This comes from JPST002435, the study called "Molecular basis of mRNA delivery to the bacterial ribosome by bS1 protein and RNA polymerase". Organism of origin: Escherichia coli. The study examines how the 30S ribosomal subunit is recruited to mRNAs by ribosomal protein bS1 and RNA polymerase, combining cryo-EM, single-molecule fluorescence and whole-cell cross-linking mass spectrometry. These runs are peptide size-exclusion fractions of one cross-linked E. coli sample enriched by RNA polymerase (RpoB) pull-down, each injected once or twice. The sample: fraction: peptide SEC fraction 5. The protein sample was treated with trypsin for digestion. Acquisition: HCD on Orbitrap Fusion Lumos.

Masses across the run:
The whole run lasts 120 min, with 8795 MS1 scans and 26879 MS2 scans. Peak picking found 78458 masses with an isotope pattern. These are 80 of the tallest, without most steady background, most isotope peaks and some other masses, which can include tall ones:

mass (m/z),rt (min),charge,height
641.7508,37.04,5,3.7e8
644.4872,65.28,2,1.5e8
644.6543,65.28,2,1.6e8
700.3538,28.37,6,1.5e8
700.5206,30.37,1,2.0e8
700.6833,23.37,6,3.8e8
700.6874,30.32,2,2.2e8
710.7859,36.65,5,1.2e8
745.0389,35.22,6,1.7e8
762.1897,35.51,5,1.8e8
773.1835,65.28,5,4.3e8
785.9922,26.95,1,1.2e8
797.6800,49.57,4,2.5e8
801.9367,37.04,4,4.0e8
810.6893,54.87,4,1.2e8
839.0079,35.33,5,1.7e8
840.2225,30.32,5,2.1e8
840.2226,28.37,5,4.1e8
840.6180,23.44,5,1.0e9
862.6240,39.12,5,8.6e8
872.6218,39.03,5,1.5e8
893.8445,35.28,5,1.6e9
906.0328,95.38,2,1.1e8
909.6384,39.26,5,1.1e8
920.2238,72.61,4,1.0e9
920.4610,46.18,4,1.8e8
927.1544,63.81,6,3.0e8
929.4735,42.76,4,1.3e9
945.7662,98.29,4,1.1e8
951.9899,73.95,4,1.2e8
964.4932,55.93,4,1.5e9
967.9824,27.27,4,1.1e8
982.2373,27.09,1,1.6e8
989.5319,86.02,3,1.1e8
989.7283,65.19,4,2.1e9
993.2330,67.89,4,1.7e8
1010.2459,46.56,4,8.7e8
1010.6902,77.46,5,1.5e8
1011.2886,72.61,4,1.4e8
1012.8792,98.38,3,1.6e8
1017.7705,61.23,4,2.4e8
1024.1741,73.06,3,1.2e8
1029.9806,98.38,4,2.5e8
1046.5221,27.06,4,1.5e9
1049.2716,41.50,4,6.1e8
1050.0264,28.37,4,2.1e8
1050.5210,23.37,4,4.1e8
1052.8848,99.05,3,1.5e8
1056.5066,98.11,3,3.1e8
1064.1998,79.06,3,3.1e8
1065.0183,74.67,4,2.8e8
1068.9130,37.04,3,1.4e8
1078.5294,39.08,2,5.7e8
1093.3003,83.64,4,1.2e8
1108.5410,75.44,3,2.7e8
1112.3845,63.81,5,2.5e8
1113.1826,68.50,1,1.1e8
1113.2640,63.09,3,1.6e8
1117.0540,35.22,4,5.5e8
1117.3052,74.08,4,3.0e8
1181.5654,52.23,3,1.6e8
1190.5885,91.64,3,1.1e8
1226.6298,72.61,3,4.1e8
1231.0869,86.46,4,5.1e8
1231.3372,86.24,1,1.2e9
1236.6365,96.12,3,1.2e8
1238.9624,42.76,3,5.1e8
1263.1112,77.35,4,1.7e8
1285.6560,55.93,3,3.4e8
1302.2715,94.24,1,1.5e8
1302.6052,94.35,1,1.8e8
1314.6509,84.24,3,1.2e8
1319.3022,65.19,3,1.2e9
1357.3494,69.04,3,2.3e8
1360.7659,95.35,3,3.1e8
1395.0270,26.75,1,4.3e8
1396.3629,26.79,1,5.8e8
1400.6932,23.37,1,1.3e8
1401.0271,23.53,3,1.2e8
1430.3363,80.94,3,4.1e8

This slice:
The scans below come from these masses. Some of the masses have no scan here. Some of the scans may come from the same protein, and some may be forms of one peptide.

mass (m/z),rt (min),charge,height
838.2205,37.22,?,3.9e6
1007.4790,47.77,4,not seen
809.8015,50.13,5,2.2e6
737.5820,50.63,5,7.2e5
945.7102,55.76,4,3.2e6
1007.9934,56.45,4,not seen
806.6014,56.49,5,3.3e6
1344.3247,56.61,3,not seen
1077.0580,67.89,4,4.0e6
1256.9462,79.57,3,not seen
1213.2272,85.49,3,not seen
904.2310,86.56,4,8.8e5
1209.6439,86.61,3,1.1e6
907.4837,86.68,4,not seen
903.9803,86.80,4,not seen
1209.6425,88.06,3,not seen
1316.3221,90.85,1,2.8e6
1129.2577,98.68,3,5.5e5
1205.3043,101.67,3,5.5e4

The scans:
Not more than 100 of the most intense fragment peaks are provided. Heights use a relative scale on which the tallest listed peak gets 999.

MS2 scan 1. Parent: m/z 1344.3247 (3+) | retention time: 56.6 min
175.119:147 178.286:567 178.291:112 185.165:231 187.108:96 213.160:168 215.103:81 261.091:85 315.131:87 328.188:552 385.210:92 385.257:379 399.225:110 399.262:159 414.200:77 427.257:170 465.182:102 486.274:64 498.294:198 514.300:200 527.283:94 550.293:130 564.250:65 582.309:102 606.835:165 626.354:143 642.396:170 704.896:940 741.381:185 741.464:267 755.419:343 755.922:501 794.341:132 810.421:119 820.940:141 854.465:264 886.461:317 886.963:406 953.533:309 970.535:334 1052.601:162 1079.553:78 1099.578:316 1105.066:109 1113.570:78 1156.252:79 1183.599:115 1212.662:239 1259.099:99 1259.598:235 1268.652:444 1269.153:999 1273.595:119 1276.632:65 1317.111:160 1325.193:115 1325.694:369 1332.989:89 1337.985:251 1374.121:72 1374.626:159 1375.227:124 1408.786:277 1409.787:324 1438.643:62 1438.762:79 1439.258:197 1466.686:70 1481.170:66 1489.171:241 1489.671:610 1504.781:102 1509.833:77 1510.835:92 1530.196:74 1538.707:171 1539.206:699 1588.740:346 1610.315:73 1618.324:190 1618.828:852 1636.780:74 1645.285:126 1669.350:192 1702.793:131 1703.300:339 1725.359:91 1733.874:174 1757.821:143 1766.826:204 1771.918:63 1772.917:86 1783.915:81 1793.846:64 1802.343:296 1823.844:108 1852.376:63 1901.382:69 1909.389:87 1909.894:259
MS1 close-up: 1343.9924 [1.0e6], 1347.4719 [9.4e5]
Top candidate: GFMEVETPMMQVIPGGAAARPFITHHN[+0.9840]ALDLDMYLR selected as M+1 [0.85]; or GFMEVETPMMQ[+0.9840]VIPGGAAARPFITHHNALDLDMYLR selected as M+1 [0.05]
Source protein: Lysine--tRNA ligase (lysS, Q8XD57)
Interpreted peaks (first sequence): 175.119 y1; 465.182 b4; 564.250 b5; 582.309 y4; 794.341 b7; 810.421 y6; 1183.599 y21-NH3^2; 1269.153 y23^2; 1325.694 y24^2; 1337.985 parent-H2O^3; 1375.227 y25^2; 1439.258 y26^2; 1504.781 y27^2; 1610.315 y29-NH3^2; 1618.828 y29^2; 1669.350 y30^2; 1725.359 y31-NH3^2; 1733.874 y31^2; 1757.821 b17-H2O

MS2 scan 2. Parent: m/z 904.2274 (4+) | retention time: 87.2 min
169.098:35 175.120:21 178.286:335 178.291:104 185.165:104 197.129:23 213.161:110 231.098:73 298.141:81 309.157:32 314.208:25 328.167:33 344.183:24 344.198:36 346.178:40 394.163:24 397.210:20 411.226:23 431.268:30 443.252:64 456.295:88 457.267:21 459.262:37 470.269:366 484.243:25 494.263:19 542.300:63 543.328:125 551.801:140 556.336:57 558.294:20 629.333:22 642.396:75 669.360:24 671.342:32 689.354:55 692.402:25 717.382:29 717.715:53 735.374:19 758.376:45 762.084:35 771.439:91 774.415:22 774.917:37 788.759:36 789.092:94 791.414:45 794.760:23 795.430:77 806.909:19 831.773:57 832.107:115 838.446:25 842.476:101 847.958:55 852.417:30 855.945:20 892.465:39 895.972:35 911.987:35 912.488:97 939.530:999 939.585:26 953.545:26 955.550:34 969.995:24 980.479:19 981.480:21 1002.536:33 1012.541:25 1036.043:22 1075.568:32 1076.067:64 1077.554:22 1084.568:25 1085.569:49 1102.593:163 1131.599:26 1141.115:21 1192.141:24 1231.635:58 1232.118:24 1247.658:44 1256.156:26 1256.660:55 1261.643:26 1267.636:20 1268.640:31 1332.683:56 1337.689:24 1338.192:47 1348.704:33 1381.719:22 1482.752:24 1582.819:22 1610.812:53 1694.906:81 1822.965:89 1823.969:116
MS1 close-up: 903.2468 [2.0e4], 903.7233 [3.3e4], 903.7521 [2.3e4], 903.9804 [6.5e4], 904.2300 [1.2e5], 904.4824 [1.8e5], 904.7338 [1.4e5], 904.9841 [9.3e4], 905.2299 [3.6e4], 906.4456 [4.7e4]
Top candidate: IVTEIFEEVAEAHLIQPTFITEYPAEVSPLAR selected as M+1 [0.90]
Source protein: Lysine--tRNA ligase (lysS, Q8XD57)
Interpreted peaks: 169.098 internal PA; 175.120 y1; 185.165 a2; 213.161 b2; 231.098 internal TE; 298.141 internal PAE; 314.208 b3; 328.167 internal PTF-H2O; 344.183 internal TEI; 346.178 internal PTF; 394.163 internal TEY; 397.210 internal PAEV; 443.252 b4; 456.295 y4; 459.262 internal PTFI; 470.269 y9^2; 484.243 internal PAEVS; 543.328 y5; 551.801 y10^2; 556.336 b5; 642.396 y6; 689.354 internal PTFITE; 771.439 y7; 791.414 b14^2; 838.446 y15-H2O^2; 842.476 y8; 847.958 b15^2; 895.972 y16^2; 911.987 b16^2; 912.488 b16^2 iso1; 939.530 y9; 1075.568 b19-H2O^2; 1076.067 b19-NH3^2; 1084.568 b19^2; 1085.569 y10-NH3; 1102.593 y10; 1131.599 b10; 1141.115 b20^2; 1231.635 y11; 1256.156 b22^2; 1256.660 b22^2 iso1; 1332.683 y12; 1337.689 b23^2; 1338.192 b23^2 iso1; 1694.906 b15; 1822.965 b16; 1823.969 b16 iso1

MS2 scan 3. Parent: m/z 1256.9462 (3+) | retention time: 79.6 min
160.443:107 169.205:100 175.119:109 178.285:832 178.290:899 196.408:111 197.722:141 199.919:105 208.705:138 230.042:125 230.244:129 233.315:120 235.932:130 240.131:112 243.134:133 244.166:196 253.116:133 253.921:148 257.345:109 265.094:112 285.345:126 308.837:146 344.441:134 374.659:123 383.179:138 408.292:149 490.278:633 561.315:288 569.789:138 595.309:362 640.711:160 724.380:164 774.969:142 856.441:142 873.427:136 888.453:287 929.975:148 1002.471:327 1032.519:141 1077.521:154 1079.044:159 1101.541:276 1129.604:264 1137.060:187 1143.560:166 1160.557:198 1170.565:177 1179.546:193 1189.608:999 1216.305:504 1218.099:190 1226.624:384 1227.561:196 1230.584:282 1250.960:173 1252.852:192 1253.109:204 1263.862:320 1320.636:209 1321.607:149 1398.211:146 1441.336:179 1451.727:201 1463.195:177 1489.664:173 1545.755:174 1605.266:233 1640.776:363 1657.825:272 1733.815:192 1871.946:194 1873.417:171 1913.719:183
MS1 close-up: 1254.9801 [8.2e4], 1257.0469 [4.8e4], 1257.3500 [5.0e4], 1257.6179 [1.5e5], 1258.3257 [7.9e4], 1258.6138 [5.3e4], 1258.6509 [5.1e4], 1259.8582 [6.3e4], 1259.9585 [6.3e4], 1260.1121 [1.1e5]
Top candidate: ALLTHLIC[+57.0215]LGDDEPQVTAYGLEEEVDYYAPAFR [0.90]
Source protein: Uncharacterized protein YihM (yihM, P32134)
Interpreted peaks: 175.119 y1; 490.278 y4; 561.315 y5; 724.380 y6; 888.453 b16^2; 929.975 b17-H2O^2; 1002.471 y8; 1101.541 y9; 1230.584 y10; 1451.727 b13; 1640.776 y14-H2O

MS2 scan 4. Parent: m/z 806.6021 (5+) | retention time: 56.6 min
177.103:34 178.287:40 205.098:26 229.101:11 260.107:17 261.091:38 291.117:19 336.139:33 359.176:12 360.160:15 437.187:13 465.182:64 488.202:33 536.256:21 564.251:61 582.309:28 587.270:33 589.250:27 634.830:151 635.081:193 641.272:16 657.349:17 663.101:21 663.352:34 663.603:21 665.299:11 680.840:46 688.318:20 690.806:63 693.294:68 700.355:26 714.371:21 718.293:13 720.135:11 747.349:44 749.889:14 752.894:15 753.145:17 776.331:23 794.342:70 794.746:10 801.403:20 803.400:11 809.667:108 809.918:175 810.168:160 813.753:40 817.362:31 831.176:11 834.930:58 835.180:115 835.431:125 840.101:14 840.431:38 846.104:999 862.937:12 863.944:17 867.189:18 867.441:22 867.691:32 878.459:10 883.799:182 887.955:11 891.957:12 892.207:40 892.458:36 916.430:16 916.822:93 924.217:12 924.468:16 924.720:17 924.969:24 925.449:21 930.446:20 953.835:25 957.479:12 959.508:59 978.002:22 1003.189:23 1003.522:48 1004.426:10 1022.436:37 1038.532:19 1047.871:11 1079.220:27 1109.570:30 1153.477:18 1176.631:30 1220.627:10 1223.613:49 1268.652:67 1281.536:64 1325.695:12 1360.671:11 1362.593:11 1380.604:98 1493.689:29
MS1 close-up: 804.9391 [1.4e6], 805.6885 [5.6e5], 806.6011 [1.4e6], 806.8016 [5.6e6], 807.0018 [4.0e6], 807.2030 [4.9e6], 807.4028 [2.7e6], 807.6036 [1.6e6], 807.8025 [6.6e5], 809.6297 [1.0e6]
Top candidate: GFMEVETPMMQVIPGGAAARPFITHHNALDLDMYLR [0.99]
Source protein: Lysine--tRNA ligase (lysS, Q8XD57)
Interpreted peaks: 177.103 a2; 205.098 b2; 229.101 internal PM; 260.107 internal MQ; 261.091 internal ME; 336.139 b3; 359.176 internal MQV; 360.160 internal MEV; 437.187 a4; 465.182 b4; 488.202 internal PMMQ; 536.256 a5; 564.251 b5; 582.309 y4; 587.270 internal PMMQV; 665.299 a6; 680.840 y11^2; 693.294 b6; 700.355 internal PMMQVI; 776.331 b7-H2O; 794.342 b7; 794.746 y21^3; 813.753 y22^3; 846.104 y23^3; 883.799 y24^3; 916.822 y25^3; 925.449 y7; 959.508 y26^3; 1003.189 y27^3; 1003.522 y27^3 iso1; 1004.426 b9-H2O; 1022.436 b9; 1038.532 y8; 1079.220 y29^3; 1109.570 y9; 1153.477 b10; 1223.613 y10; 1268.652 y23^2; 1281.536 b11; 1360.671 y11; 1362.593 b12-H2O; 1380.604 b12; 1493.689 b13

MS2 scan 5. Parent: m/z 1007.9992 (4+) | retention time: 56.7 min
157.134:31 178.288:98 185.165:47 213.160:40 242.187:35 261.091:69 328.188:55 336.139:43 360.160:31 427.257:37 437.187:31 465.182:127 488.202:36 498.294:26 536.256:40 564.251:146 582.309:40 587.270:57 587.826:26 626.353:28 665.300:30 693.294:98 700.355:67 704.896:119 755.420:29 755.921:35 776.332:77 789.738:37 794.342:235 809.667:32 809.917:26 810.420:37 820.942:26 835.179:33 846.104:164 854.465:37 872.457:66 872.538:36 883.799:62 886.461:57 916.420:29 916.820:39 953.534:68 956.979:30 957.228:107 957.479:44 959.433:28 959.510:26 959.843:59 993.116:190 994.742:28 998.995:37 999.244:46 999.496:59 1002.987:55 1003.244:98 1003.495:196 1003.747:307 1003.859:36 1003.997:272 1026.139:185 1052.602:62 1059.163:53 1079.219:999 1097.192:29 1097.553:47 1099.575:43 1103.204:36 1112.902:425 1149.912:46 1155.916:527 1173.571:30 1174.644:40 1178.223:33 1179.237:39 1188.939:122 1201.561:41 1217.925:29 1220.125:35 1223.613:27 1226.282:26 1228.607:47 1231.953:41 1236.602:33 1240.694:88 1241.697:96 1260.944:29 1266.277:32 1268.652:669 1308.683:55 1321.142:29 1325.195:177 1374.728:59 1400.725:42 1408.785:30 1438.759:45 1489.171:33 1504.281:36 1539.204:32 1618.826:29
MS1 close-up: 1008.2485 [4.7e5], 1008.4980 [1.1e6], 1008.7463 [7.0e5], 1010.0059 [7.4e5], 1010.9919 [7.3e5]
The same neutral mass as scan 4, in a different charge state and at about the same time. The peaks in common include that scan's y4, y10, y23^2, y23^3, y24^3, y25^3, y26^3 and y29^3.
Top candidate: GFMEVETPMMQVIPGGAAARPFITHHNALDLDMYLR [0.90]
Source protein: Lysine--tRNA ligase (lysS, Q8XD57)
Interpreted peaks: 185.165 internal VI-CO; 213.160 internal VI; 261.091 internal ME; 336.139 b3; 360.160 internal MEV; 437.187 a4; 465.182 b4; 488.202 internal PMMQ; 536.256 a5; 564.251 b5; 582.309 y4; 587.270 internal PMMQV; 665.300 a6; 693.294 b6; 700.355 internal PMMQVI; 776.332 b7-H2O; 794.342 b7; 810.420 y6; 846.104 y23^3; 883.799 y24^3; 916.820 y25^3; 956.979 y34^4; 957.228 y34^4 iso1; 957.479 y34^4 iso2; 959.510 y26^3; 959.843 y26^3 iso1; 1003.495 parent-H2O^4; 1003.747 parent-NH3^4; 1003.997 parent-NH3^4 iso1; 1079.219 y29^3; 1112.902 y30^3; 1155.916 y31^3; 1188.939 y32^3; 1220.125 y22^2; 1223.613 y10; 1231.953 y33^3; 1268.652 y23^2; 1325.195 y24^2; 1374.728 y25^2; 1438.759 y26^2; 1504.281 y27^2

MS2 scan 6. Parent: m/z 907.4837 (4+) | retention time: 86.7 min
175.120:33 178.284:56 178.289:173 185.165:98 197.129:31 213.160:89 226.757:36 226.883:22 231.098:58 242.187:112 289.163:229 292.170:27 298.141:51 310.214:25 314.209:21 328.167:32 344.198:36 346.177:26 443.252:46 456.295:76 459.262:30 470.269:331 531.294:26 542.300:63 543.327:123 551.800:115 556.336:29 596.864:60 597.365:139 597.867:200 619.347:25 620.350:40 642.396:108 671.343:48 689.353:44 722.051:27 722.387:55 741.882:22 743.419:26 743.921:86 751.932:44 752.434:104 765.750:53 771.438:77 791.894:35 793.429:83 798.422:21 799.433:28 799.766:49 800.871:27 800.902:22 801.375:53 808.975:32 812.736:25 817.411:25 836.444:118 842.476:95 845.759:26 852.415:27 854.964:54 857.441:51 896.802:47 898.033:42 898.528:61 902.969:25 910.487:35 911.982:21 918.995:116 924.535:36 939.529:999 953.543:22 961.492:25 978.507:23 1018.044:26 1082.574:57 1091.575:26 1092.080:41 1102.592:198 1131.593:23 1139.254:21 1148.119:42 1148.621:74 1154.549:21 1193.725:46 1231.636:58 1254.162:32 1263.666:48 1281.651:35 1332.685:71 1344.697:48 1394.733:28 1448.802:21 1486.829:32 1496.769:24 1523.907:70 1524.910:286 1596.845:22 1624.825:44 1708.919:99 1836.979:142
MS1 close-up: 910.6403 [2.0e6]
Top candidate: IVTEIFEEVAE[+14.0157]AHLIQPTFITEYPAEVSPLAR [0.75]; or something unlisted [0.25]
Source protein: Lysine--tRNA ligase (lysS, Q8XD57), if the peptide is right
Interpreted peaks: 175.120 y1; 185.165 a2; 213.160 b2; 231.098 internal TE; 298.141 internal PAE; 314.209 b3; 328.167 internal PTF-H2O; 346.177 internal PTF; 443.252 b4; 456.295 y4; 459.262 internal PTFI; 470.269 y9^2; 543.327 y5; 551.800 y10^2; 556.336 b5; 642.396 y6; 689.353 internal PTFITE; 741.882 b13^2; 771.438 y7; 798.422 b14^2; 842.476 y8; 854.964 b15^2; 910.487 b16-NH3^2; 918.995 b16^2; 939.529 y9; 961.492 b8; 1018.044 b18^2; 1082.574 b19-H2O^2; 1091.575 b19^2; 1092.080 b19^2 iso1; 1102.592 y10; 1131.593 b10; 1148.119 b20^2; 1148.621 b20^2 iso1; 1231.636 y11; 1254.162 b22-H2O^2; 1332.685 y12; 1344.697 b23^2; 1708.919 b15; 1836.979 b16

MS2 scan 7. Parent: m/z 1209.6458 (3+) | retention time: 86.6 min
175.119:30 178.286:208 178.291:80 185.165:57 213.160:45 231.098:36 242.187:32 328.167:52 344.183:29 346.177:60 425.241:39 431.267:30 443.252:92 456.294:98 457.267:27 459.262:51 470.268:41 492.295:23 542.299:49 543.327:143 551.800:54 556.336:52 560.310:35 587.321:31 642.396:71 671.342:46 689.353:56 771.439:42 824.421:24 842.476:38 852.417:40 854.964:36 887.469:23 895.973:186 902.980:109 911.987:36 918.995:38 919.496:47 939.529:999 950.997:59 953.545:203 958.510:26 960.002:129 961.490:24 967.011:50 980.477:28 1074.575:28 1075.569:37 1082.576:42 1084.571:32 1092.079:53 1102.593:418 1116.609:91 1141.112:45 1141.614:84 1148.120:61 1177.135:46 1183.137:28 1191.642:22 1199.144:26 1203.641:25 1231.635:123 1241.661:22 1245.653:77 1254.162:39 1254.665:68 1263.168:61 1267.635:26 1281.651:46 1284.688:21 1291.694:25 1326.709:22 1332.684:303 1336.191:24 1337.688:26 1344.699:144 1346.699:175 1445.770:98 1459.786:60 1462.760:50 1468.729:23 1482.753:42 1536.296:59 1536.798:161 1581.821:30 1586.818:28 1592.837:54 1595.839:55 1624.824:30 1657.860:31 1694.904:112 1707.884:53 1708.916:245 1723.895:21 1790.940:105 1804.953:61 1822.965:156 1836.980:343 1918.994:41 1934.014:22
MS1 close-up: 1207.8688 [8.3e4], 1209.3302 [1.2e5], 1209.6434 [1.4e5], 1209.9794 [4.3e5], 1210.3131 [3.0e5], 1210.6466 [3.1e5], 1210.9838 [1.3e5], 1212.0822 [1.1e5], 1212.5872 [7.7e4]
Top candidate: IVTEIFE[+14.0157]EVAEAHLIQPTFITEYPAEVSPLAR [0.45]; or IVTEIFEE[+14.0157]VAEAHLIQPTFITEYPAEVSPLAR [0.45]; or something unlisted [0.10]
Positional isomers that this scan does not fully resolve.
Source protein: Lysine--tRNA ligase (lysS, Q8XD57)
Interpreted peaks (first sequence): 175.119 y1; 185.165 a2; 213.160 b2; 231.098 internal TE; 328.167 internal PTF-H2O; 344.183 internal TEI; 346.177 internal PTF; 425.241 b4-H2O; 443.252 b4; 456.294 y4; 459.262 internal PTFI; 470.268 y9^2; 492.295 internal HLIQ; 543.327 y5; 551.800 y10^2; 556.336 b5; 560.310 internal PTFIT; 642.396 y6; 689.353 internal PTFITE; 771.439 y7; 842.476 y8; 854.964 b15^2; 895.973 y16^2; 918.995 b16^2; 919.496 b16^2 iso1; 939.529 y9; 950.997 y17-H2O^2; 958.510 b17-H2O^2; 960.002 y17^2; 1074.575 b9; 1075.569 b9 iso1; 1082.576 b19-H2O^2; 1102.593 y10; 1141.614 y20^2; 1148.120 b20^2; 1177.135 y21^2; 1203.641 parent-H2O^3; 1231.635 y11; 1241.661 y22^2; 1254.162 b22-H2O^2; 1254.665 b22-NH3^2; 1263.168 b22^2; 1326.709 y24^2; 1332.684 y12; 1336.191 b23-NH3^2; 1344.699 b23^2; 1445.770 y13; 1462.760 y26^2; 1482.753 b13; 1536.296 y27^2; 1536.798 y27^2 iso1; 1592.837 y14; 1595.839 b14; 1707.884 y30^2; 1708.916 b15; 1790.940 y16; 1836.980 b16; 1918.994 y17

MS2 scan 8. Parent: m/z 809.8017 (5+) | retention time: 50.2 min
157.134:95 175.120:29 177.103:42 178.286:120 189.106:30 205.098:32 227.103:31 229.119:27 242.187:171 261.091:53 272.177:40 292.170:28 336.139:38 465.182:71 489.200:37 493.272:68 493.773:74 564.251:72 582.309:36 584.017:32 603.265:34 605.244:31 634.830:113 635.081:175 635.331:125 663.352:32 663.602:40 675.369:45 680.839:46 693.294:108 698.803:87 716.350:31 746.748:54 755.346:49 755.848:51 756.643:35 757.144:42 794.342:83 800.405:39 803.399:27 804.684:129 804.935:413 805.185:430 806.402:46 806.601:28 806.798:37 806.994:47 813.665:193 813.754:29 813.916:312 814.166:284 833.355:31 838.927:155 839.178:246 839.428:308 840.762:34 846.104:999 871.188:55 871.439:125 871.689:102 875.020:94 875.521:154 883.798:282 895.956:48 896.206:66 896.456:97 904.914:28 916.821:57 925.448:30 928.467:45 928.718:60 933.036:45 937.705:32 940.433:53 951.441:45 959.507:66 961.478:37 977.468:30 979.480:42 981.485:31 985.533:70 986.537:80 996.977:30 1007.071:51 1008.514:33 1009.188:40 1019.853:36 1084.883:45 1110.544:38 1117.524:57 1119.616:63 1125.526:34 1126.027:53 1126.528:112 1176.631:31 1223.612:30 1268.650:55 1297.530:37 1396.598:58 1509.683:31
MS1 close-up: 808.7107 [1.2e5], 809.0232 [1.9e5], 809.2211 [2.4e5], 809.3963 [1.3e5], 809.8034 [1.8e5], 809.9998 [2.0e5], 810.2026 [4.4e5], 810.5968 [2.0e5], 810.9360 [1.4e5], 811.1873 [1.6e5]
Top candidate: GFMEVETPM[+15.9949]MQVIPGGAAARPFITHHNALDLDMYLR [0.45]; or GFMEVETPMM[+15.9949]QVIPGGAAARPFITHHNALDLDMYLR [0.40]
Positional isomers that this scan does not fully resolve.
Source protein: Lysine--tRNA ligase (lysS, Q8XD57)
Interpreted peaks (first sequence): 175.120 y1; 177.103 a2; 205.098 b2; 336.139 b3; 465.182 b4; 489.200 internal MEVE; 564.251 b5; 582.309 y4; 603.265 internal PM[+15.9949]MQV; 680.839 y11^2; 693.294 b6; 716.350 internal PM[+15.9949]MQVI; 794.342 b7; 806.402 parent-NH3^5; 806.601 parent-NH3^5 iso1; 806.798 parent-NH3^5 iso2; 806.994 parent-NH3^5 iso3; 813.754 y22^3; 846.104 y23^3; 883.798 y24^3; 916.821 y25^3; 925.448 y7; 959.507 y26^3; 979.480 b27^3; 1223.612 y10; 1268.650 y23^2; 1297.530 b11; 1396.598 b12; 1509.683 b13

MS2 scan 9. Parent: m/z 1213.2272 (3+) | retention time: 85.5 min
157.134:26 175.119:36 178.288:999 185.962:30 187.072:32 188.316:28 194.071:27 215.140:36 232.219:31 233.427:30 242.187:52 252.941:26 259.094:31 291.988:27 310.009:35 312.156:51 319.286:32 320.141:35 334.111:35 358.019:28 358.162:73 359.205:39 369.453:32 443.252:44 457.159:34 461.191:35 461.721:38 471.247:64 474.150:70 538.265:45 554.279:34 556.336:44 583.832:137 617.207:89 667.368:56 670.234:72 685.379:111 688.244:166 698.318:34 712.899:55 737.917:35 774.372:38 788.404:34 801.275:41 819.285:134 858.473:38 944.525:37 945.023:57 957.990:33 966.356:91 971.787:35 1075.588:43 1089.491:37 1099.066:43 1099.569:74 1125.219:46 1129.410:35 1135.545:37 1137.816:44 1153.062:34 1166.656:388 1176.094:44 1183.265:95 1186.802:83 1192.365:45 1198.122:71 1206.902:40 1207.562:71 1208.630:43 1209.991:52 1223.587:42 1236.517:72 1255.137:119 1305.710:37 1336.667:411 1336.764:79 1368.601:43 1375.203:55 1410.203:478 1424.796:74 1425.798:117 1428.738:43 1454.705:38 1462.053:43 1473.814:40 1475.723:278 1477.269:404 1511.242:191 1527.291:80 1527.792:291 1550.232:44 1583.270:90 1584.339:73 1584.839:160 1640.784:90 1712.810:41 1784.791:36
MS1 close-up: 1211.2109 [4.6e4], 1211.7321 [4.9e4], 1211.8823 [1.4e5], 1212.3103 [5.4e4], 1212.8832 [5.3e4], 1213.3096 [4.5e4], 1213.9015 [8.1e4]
Top candidate: DAGDDE[+14.0157]AMFYDEDYVTALEHGLPPTAGLGIGIDR [0.40]; or something unlisted [0.60]
Source protein: Lysine--tRNA ligase (lysS, Q8XD57), if the peptide is right
Interpreted peaks: 175.119 y1; 187.072 b2; 259.094 internal DE[+14.0157]; 474.150 b5; 583.832 y12^2; 617.207 b6; 670.234 b7-H2O; 688.244 b7; 801.275 b8-H2O; 819.285 b8; 858.473 y17^2; 944.525 y19^2; 945.023 y19^2 iso1; 966.356 b9; 1075.588 y21^2; 1129.410 b10; 1166.656 y12; 1207.562 parent-NH3^3; 1236.517 b22^2; 1255.137 y24^2; 1336.667 y25^2; 1336.764 y14; 1410.203 y26^2; 1473.814 y15; 1475.723 y27^2; 1511.242 y28^2

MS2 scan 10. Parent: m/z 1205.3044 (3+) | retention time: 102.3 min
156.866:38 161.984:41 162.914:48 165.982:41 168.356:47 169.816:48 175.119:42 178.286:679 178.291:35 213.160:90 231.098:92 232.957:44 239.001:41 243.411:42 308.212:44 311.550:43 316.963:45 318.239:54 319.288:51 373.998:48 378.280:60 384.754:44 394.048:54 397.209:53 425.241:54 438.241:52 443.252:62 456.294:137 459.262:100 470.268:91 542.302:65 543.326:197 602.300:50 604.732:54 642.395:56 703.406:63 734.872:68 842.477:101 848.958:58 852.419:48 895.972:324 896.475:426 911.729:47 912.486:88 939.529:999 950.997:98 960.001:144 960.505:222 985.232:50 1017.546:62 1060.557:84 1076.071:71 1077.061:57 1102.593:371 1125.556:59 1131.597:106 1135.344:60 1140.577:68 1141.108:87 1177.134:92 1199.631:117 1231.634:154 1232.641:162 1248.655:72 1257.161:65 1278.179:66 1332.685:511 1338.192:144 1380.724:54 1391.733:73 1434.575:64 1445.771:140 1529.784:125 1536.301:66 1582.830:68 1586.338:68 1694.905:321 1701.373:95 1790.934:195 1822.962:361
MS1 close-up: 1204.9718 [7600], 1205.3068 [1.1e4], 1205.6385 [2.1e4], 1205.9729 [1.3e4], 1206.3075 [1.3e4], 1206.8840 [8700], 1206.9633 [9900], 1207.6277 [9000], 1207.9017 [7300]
Top candidate: IVTEIFEEVAEAHLIQPTFITEYPAEVSPLAR selected as M+1 [0.85]; or something unlisted [0.15]
Source protein: Lysine--tRNA ligase (lysS, Q8XD57)
Interpreted peaks: 175.119 y1; 213.160 b2; 231.098 internal TE; 397.209 internal PAEV; 425.241 b4-H2O; 443.252 b4; 456.294 y4; 459.262 internal PTFI; 470.268 y9^2; 543.326 y5; 642.395 y6; 703.406 b6; 734.872 b13^2; 842.477 y8; 895.972 y16^2; 896.475 y16^2 iso1; 939.529 y9; 950.997 y17-H2O^2; 960.001 y17^2; 960.505 b17^2; 1060.557 b9; 1102.593 y10; 1131.597 b10; 1141.108 b20^2; 1177.134 y21^2; 1231.634 y11; 1232.641 y22-H2O^2; 1332.685 y12; 1445.771 y13; 1694.905 b15; 1790.934 y16; 1822.962 b16

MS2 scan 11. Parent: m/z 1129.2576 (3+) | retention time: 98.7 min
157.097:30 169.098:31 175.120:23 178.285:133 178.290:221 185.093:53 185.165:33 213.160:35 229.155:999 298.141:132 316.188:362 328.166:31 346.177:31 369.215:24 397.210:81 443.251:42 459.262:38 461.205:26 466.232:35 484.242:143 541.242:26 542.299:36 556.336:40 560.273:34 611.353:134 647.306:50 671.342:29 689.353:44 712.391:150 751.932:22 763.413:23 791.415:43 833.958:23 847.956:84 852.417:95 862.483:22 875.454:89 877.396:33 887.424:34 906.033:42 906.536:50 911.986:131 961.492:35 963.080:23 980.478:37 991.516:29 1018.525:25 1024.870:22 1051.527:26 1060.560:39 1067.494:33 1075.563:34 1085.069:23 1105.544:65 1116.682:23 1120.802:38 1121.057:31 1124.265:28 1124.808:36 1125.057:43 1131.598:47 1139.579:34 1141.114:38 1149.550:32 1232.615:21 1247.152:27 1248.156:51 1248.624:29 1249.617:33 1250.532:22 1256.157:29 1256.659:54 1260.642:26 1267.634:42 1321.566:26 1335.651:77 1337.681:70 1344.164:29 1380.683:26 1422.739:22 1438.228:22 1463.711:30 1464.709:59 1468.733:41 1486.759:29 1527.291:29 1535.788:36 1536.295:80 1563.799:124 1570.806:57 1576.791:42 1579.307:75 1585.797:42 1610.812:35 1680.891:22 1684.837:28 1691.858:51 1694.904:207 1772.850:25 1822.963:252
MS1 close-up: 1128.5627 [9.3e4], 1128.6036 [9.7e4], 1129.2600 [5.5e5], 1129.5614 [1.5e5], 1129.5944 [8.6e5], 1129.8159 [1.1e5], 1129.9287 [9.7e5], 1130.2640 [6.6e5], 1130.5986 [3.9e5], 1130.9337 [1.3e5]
Top candidate: IVTEIFEEVAEAHLIQPTFITEYPAEVSPL [0.99]
Source protein: Lysine--tRNA ligase (lysS, Q8XD57)
Interpreted peaks: 157.097 internal SP-CO; 169.098 internal PA; 185.093 internal SP; 185.165 a2; 213.160 b2; 229.155 y2; 298.141 internal PAE; 316.188 y3; 328.166 internal PTF-H2O; 346.177 internal PTF; 397.210 internal PAEV; 443.251 b4; 459.262 internal PTFI; 461.205 internal EYPA; 484.242 internal PAEVS; 556.336 b5; 689.353 internal PTFITE; 712.391 y7; 791.415 b14^2; 847.956 b15^2; 875.454 y8; 911.986 b16^2; 961.492 b8; 1060.560 b9; 1075.563 b19-H2O^2; 1105.544 y10; 1131.598 b10; 1141.114 b20^2; 1247.152 b22-H2O^2; 1256.157 b22^2; 1256.659 b22^2 iso1; 1260.642 b11; 1337.681 b23^2; 1468.733 b13; 1527.291 b27-NH3^2; 1535.788 b27^2; 1536.295 b27^2 iso1; 1563.799 y14; 1570.806 b28-NH3^2; 1579.307 b28^2; 1691.858 y15; 1694.904 b15; 1822.963 b16

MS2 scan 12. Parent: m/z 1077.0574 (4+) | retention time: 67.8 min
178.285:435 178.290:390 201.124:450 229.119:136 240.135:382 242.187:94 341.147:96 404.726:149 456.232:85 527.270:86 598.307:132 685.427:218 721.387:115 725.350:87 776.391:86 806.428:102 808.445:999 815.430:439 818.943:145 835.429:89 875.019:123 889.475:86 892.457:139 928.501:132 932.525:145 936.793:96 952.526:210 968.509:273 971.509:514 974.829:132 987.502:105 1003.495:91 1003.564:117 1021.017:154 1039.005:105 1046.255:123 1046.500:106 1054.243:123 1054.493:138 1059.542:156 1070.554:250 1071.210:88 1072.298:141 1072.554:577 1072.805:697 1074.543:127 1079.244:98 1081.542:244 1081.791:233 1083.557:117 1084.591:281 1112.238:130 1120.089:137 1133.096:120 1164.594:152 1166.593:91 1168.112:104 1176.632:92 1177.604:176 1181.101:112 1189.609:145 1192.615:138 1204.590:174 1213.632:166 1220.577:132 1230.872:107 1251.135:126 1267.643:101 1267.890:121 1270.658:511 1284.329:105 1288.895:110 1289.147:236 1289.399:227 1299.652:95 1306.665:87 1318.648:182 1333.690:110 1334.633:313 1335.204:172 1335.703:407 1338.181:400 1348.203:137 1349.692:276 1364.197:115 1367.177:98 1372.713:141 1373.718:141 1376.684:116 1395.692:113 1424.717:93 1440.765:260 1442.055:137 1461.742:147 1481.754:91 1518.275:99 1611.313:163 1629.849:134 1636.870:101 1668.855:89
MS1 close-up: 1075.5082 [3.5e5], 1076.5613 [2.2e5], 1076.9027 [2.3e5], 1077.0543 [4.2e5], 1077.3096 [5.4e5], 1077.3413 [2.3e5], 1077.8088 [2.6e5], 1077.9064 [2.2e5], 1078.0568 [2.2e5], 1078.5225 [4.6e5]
Top candidate: EKPTFLVANKTDGLDPDQAVVDFYSLGLGEIYPIAASHGR selected as M+1 [0.99]
Source protein: GTPase Der (der, P0A6P6)
Interpreted peaks: 201.124 internal SL; 229.119 internal LD; 240.135 b2-H2O; 341.147 internal PDQ; 404.726 y8^2; 456.232 y4; 527.270 y5; 598.307 y6; 806.428 b15-H2O^2; 808.445 y8; 815.430 b15^2; 892.457 y25^3; 971.509 y9; 987.502 y28^3; 1021.017 b19^2; 1070.554 b20^2; 1072.298 parent-H2O^4; 1072.554 parent-NH3^4; 1072.805 parent-NH3^4 iso1; 1074.543 y20-NH3^2; 1084.591 y10; 1120.089 b21^2; 1168.112 y22^2; 1177.604 b22^2; 1213.632 y11; 1251.135 b23^2; 1270.658 y12; 1338.181 y25^2; 1349.692 y38^3; 1367.177 b25-H2O^2; 1395.692 y26^2; 1440.765 y14; 1629.849 b15

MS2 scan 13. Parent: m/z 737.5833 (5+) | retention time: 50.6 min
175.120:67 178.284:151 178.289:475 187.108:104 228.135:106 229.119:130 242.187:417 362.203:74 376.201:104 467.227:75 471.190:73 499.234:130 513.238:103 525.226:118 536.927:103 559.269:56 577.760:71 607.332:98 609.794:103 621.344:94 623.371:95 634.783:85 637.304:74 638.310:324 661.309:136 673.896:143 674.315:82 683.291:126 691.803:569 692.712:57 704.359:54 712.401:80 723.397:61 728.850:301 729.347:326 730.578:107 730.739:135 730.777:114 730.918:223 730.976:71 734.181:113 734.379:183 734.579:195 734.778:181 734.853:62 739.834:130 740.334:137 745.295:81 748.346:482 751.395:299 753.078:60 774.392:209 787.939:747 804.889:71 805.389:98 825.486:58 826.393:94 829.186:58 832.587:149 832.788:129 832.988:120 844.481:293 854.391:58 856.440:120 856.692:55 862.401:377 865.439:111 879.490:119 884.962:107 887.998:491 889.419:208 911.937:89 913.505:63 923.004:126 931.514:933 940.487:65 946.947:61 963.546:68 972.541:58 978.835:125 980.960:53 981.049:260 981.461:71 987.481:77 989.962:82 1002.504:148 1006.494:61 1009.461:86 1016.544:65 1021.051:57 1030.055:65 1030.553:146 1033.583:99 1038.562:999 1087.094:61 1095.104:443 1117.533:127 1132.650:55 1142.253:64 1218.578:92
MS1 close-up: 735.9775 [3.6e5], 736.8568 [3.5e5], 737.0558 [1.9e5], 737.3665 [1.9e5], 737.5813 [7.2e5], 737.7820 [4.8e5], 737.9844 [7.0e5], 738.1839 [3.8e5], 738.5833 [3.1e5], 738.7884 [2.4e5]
Top candidate: ANHMALLNC[+57.0215]ENNIIDVSSLNNTLVAHISHDIIK [0.99]
Source protein: HTH-type transcriptional regulator AdiY (adiY, P33234)
Interpreted peaks: 187.108 internal VS; 228.135 internal LN; 229.119 internal ID; 242.187 y2-H2O; 376.201 b7^2; 513.238 b9^2; 525.226 b5; 577.760 b10^2; 621.344 y17^3; 623.371 y11^2; 634.783 b11^2; 638.310 b6; 673.896 y12^2; 683.291 b12-NH3^2; 691.803 b12^2; 692.712 y19^3; 712.401 y6; 723.397 a7; 730.918 y13^2; 734.181 parent-NH3^5; 734.379 parent-NH3^5 iso1; 734.579 parent-NH3^5 iso2; 734.778 parent-NH3^5 iso3; 739.834 b13-NH3^2; 740.334 b13-NH3^2 iso1; 748.346 b13^2; 751.395 b7; 787.939 y14^2; 804.889 b14^2; 805.389 b14^2 iso1; 825.486 y7; 844.481 y15^2; 862.401 b15^2; 865.439 b8; 879.490 y16-NH3^2; 887.998 y16^2; 911.937 b16^2; 923.004 y17-NH3^2; 931.514 y17^2; 940.487 y25^3; 946.947 b17-NH3^2; 972.541 y18-NH3^2; 981.049 y18^2; 989.962 b18-H2O^2; 1030.055 y19-NH3^2; 1030.553 y19-NH3^2 iso1; 1033.583 y9; 1038.562 y19^2; 1095.104 y20^2; 1132.650 y10

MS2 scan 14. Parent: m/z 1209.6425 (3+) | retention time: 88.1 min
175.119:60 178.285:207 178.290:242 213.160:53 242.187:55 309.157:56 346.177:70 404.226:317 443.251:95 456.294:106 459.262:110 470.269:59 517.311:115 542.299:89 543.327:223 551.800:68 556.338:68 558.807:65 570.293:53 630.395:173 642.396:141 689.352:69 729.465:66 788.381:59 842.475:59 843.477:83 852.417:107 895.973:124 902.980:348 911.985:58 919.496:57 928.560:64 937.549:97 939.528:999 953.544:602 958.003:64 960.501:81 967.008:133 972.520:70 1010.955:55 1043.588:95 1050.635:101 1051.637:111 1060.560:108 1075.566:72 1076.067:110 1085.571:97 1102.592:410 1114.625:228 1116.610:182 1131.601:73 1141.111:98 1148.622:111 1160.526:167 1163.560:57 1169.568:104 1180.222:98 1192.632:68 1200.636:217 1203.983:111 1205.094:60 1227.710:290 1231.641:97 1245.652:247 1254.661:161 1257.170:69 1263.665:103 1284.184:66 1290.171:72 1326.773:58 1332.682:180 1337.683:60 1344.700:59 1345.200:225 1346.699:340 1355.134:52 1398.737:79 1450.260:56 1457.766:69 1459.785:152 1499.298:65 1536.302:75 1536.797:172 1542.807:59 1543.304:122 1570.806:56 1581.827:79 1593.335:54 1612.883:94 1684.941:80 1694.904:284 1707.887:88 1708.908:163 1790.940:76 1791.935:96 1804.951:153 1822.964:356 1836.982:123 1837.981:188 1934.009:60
Against scan 11, this peptide measures about 241.15 Da heavier. The peaks in common include scan 11's b4, b5, b9, b10, b15, b16, b16^2 and b20^2. Moved by the same mass: scan 11's y10 to 1346.699 (y12 here), y14 to 1804.951 (y16 here).
Top candidate: IVTEIFEEVAEAHLIQPTFITE[+14.0157]YPAEVSPLAR [0.90]
Source protein: Lysine--tRNA ligase (lysS, Q8XD57)
Interpreted peaks: 175.119 y1; 213.160 b2; 346.177 internal PTF; 443.251 b4; 456.294 y4; 459.262 internal PTFI; 470.269 y9^2; 543.327 y5; 551.800 y10^2; 556.338 b5; 642.396 y6; 842.475 y8; 902.980 y16^2; 911.985 b16^2; 939.528 y9; 958.003 y17-H2O^2; 967.008 y17^2; 1060.560 b9; 1075.566 b19-H2O^2; 1076.067 b19-NH3^2; 1085.571 y10-NH3; 1102.592 y10; 1131.601 b10; 1141.111 b20^2; 1148.622 y20^2; 1245.652 y11; 1254.661 b22-NH3^2; 1284.184 y23^2; 1344.700 b23^2; 1346.699 y12; 1459.785 y13; 1536.302 y27^2; 1536.797 y27^2 iso1; 1542.807 b27^2; 1543.304 b27^2 iso1; 1581.827 b14; 1694.904 b15; 1707.887 y15; 1804.951 y16; 1822.964 b16

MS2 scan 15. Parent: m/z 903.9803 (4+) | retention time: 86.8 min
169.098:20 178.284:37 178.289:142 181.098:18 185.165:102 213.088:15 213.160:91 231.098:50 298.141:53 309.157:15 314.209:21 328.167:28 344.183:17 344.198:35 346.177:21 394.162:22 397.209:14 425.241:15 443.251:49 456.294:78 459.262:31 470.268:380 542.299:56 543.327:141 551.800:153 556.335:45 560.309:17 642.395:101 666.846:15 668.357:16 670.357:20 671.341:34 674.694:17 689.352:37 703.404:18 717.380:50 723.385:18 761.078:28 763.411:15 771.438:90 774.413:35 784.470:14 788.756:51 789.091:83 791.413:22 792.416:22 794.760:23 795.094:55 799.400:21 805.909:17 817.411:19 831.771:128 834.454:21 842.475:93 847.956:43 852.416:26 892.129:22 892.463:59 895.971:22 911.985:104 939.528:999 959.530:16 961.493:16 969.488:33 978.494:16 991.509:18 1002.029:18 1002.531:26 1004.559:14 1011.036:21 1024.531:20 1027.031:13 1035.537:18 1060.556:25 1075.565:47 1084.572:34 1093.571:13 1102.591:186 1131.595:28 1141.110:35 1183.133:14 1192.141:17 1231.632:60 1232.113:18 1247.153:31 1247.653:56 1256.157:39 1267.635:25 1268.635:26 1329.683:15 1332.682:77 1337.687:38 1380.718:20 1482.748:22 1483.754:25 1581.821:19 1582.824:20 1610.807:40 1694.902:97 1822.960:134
Compared with scan 14, the neutral mass is about 14.01 Da lighter. The peaks in common include scan 14's y4, y5, y6, y8, y9, y9^2, y10 and y10^2. Moved by the same mass, divided by the ion's charge: scan 14's b23^2 to 1337.687, y11 to 1231.632, y12 to 1332.682, y16^2 to 895.971.
Top candidate: IVTEIFEEVAEAHLIQPTFITEYPAEVSPLAR [0.99]
Source protein: Lysine--tRNA ligase (lysS, Q8XD57)
Interpreted peaks: 169.098 internal PA; 185.165 a2; 213.088 internal TE-H2O; 213.160 b2; 231.098 internal TE; 298.141 internal PAE; 314.209 b3; 328.167 internal PTF-H2O; 344.183 internal TEI; 346.177 internal PTF; 394.162 internal TEY; 397.209 internal PAEV; 425.241 b4-H2O; 443.251 b4; 456.294 y4; 459.262 internal PTFI; 470.268 y9^2; 543.327 y5; 551.800 y10^2; 556.335 b5; 560.309 internal PTFIT; 642.395 y6; 666.846 y12^2; 689.352 internal PTFITE; 703.404 b6; 723.385 y13^2; 771.438 y7; 791.413 b14^2; 842.475 y8; 847.956 b15^2; 895.971 y16^2; 911.985 b16^2; 939.528 y9; 961.493 b8; 1002.029 b18-H2O^2; 1002.531 b18-NH3^2; 1011.036 b18^2; 1060.556 b9; 1075.565 b19-H2O^2; 1084.572 b19^2; 1102.591 y10; 1131.595 b10; 1141.110 b20^2; 1183.133 b21-NH3^2; 1231.632 y11; 1247.153 b22-H2O^2; 1247.653 b22-NH3^2; 1256.157 b22^2; 1332.682 y12; 1337.687 b23^2; 1581.821 b14; 1582.824 b14 iso1; 1694.902 b15; 1822.960 b16

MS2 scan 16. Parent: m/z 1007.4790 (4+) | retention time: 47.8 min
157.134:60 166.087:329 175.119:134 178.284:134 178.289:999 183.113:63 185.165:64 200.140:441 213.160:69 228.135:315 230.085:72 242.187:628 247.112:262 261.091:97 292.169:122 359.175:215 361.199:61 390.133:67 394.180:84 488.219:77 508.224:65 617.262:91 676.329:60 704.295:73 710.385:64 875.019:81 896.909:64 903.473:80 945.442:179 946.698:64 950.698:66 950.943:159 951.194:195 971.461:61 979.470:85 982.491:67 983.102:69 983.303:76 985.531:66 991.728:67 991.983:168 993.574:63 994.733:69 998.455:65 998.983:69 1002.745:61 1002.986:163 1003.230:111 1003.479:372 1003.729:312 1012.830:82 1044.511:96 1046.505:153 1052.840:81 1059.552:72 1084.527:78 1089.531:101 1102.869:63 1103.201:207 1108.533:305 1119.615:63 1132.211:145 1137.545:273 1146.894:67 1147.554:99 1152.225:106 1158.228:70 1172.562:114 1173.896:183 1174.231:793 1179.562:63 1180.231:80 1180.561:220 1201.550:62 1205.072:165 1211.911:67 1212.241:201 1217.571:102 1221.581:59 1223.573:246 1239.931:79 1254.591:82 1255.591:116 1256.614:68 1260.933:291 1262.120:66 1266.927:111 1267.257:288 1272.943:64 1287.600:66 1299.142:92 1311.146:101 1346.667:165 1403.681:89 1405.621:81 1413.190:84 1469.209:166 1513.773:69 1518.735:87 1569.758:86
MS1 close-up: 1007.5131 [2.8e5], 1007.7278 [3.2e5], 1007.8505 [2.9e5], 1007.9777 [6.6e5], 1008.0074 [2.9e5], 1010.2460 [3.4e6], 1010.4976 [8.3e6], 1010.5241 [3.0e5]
Top candidate: NLMEESGETVNMAVLDQSDHEAIIIDQVQC[+57.0215]THLMR [0.99]
Source protein: Transcriptional repressor IclR (iclR, P16528)
Interpreted peaks: 175.119 y1; 200.140 a2; 228.135 b2; 359.175 b3; 390.133 internal MEE; 488.219 b4; 617.262 b5; 704.295 b6; 945.442 y7; 950.698 y33^4; 950.943 y33^4 iso1; 951.194 y33^4 iso2; 982.491 y16^2; 1012.830 y26^3; 1044.511 y8; 1046.505 y27^3; 1089.531 y28^3; 1108.533 y29^3; 1137.545 y30^3; 1147.554 y19^2; 1172.562 y9; 1180.561 y31^3; 1205.072 y20^2; 1223.573 y32^3; 1267.257 y33^3; 1287.600 y10; 1311.146 y22^2; 1346.667 y23^2; 1403.681 y24-NH3^2; 1469.209 y25^2; 1513.773 y12; 1518.735 y26^2

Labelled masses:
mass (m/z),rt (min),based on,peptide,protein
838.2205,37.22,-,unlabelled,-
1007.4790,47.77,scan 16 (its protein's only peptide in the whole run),NLMEESGETVNMAVLDQSDHEAIIIDQVQC[+57.0215]THLMR,iclR (rests on one peptide)
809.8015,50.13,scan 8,GFMEVETPM[+15.9949]MQVIPGGAAARPFITHHNALDLDMYLR (site uncertain),lysS
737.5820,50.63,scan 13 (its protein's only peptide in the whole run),ANHMALLNC[+57.0215]ENNIIDVSSLNNTLVAHISHDIIK,adiY (rests on one peptide)
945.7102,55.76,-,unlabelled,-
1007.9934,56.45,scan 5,GFMEVETPMMQVIPGGAAARPFITHHNALDLDMYLR,lysS
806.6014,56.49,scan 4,GFMEVETPMMQVIPGGAAARPFITHHNALDLDMYLR,lysS
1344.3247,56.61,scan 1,GFMEVETPMMQVIPGGAAARPFITHHN[+0.9840]ALDLDMYLR selected as M+1,lysS
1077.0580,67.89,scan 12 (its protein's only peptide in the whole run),EKPTFLVANKTDGLDPDQAVVDFYSLGLGEIYPIAASHGR selected as M+1,der (rests on one peptide)
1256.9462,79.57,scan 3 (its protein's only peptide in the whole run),ALLTHLIC[+57.0215]LGDDEPQVTAYGLEEEVDYYAPAFR,yihM (rests on one peptide)
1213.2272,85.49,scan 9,DAGDDE[+14.0157]AMFYDEDYVTALEHGLPPTAGLGIGIDR (only a guess),"lysS, if the peptide is right"
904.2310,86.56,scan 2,IVTEIFEEVAEAHLIQPTFITEYPAEVSPLAR selected as M+1,lysS
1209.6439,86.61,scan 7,IVTEIFE[+14.0157]EVAEAHLIQPTFITEYPAEVSPLAR (site uncertain),lysS
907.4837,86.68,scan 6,IVTEIFEEVAE[+14.0157]AHLIQPTFITEYPAEVSPLAR (uncertain),"lysS, if the peptide is right"
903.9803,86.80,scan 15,IVTEIFEEVAEAHLIQPTFITEYPAEVSPLAR,lysS
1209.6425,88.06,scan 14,IVTEIFEEVAEAHLIQPTFITE[+14.0157]YPAEVSPLAR,lysS
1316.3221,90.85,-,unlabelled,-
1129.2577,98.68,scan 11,IVTEIFEEVAEAHLIQPTFITEYPAEVSPL,lysS
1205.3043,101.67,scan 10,IVTEIFEEVAEAHLIQPTFITEYPAEVSPLAR selected as M+1,lysS

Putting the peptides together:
- Scans 1, 2, 4, 5, 7, 8, 10, 11, 14 and 15: 3 peptides of Lysine--tRNA ligase (lysS, Q8XD57). These scans cover residues 202-237 and 371-402 of its 505 residues. Scans 6 and 9 may belong here too.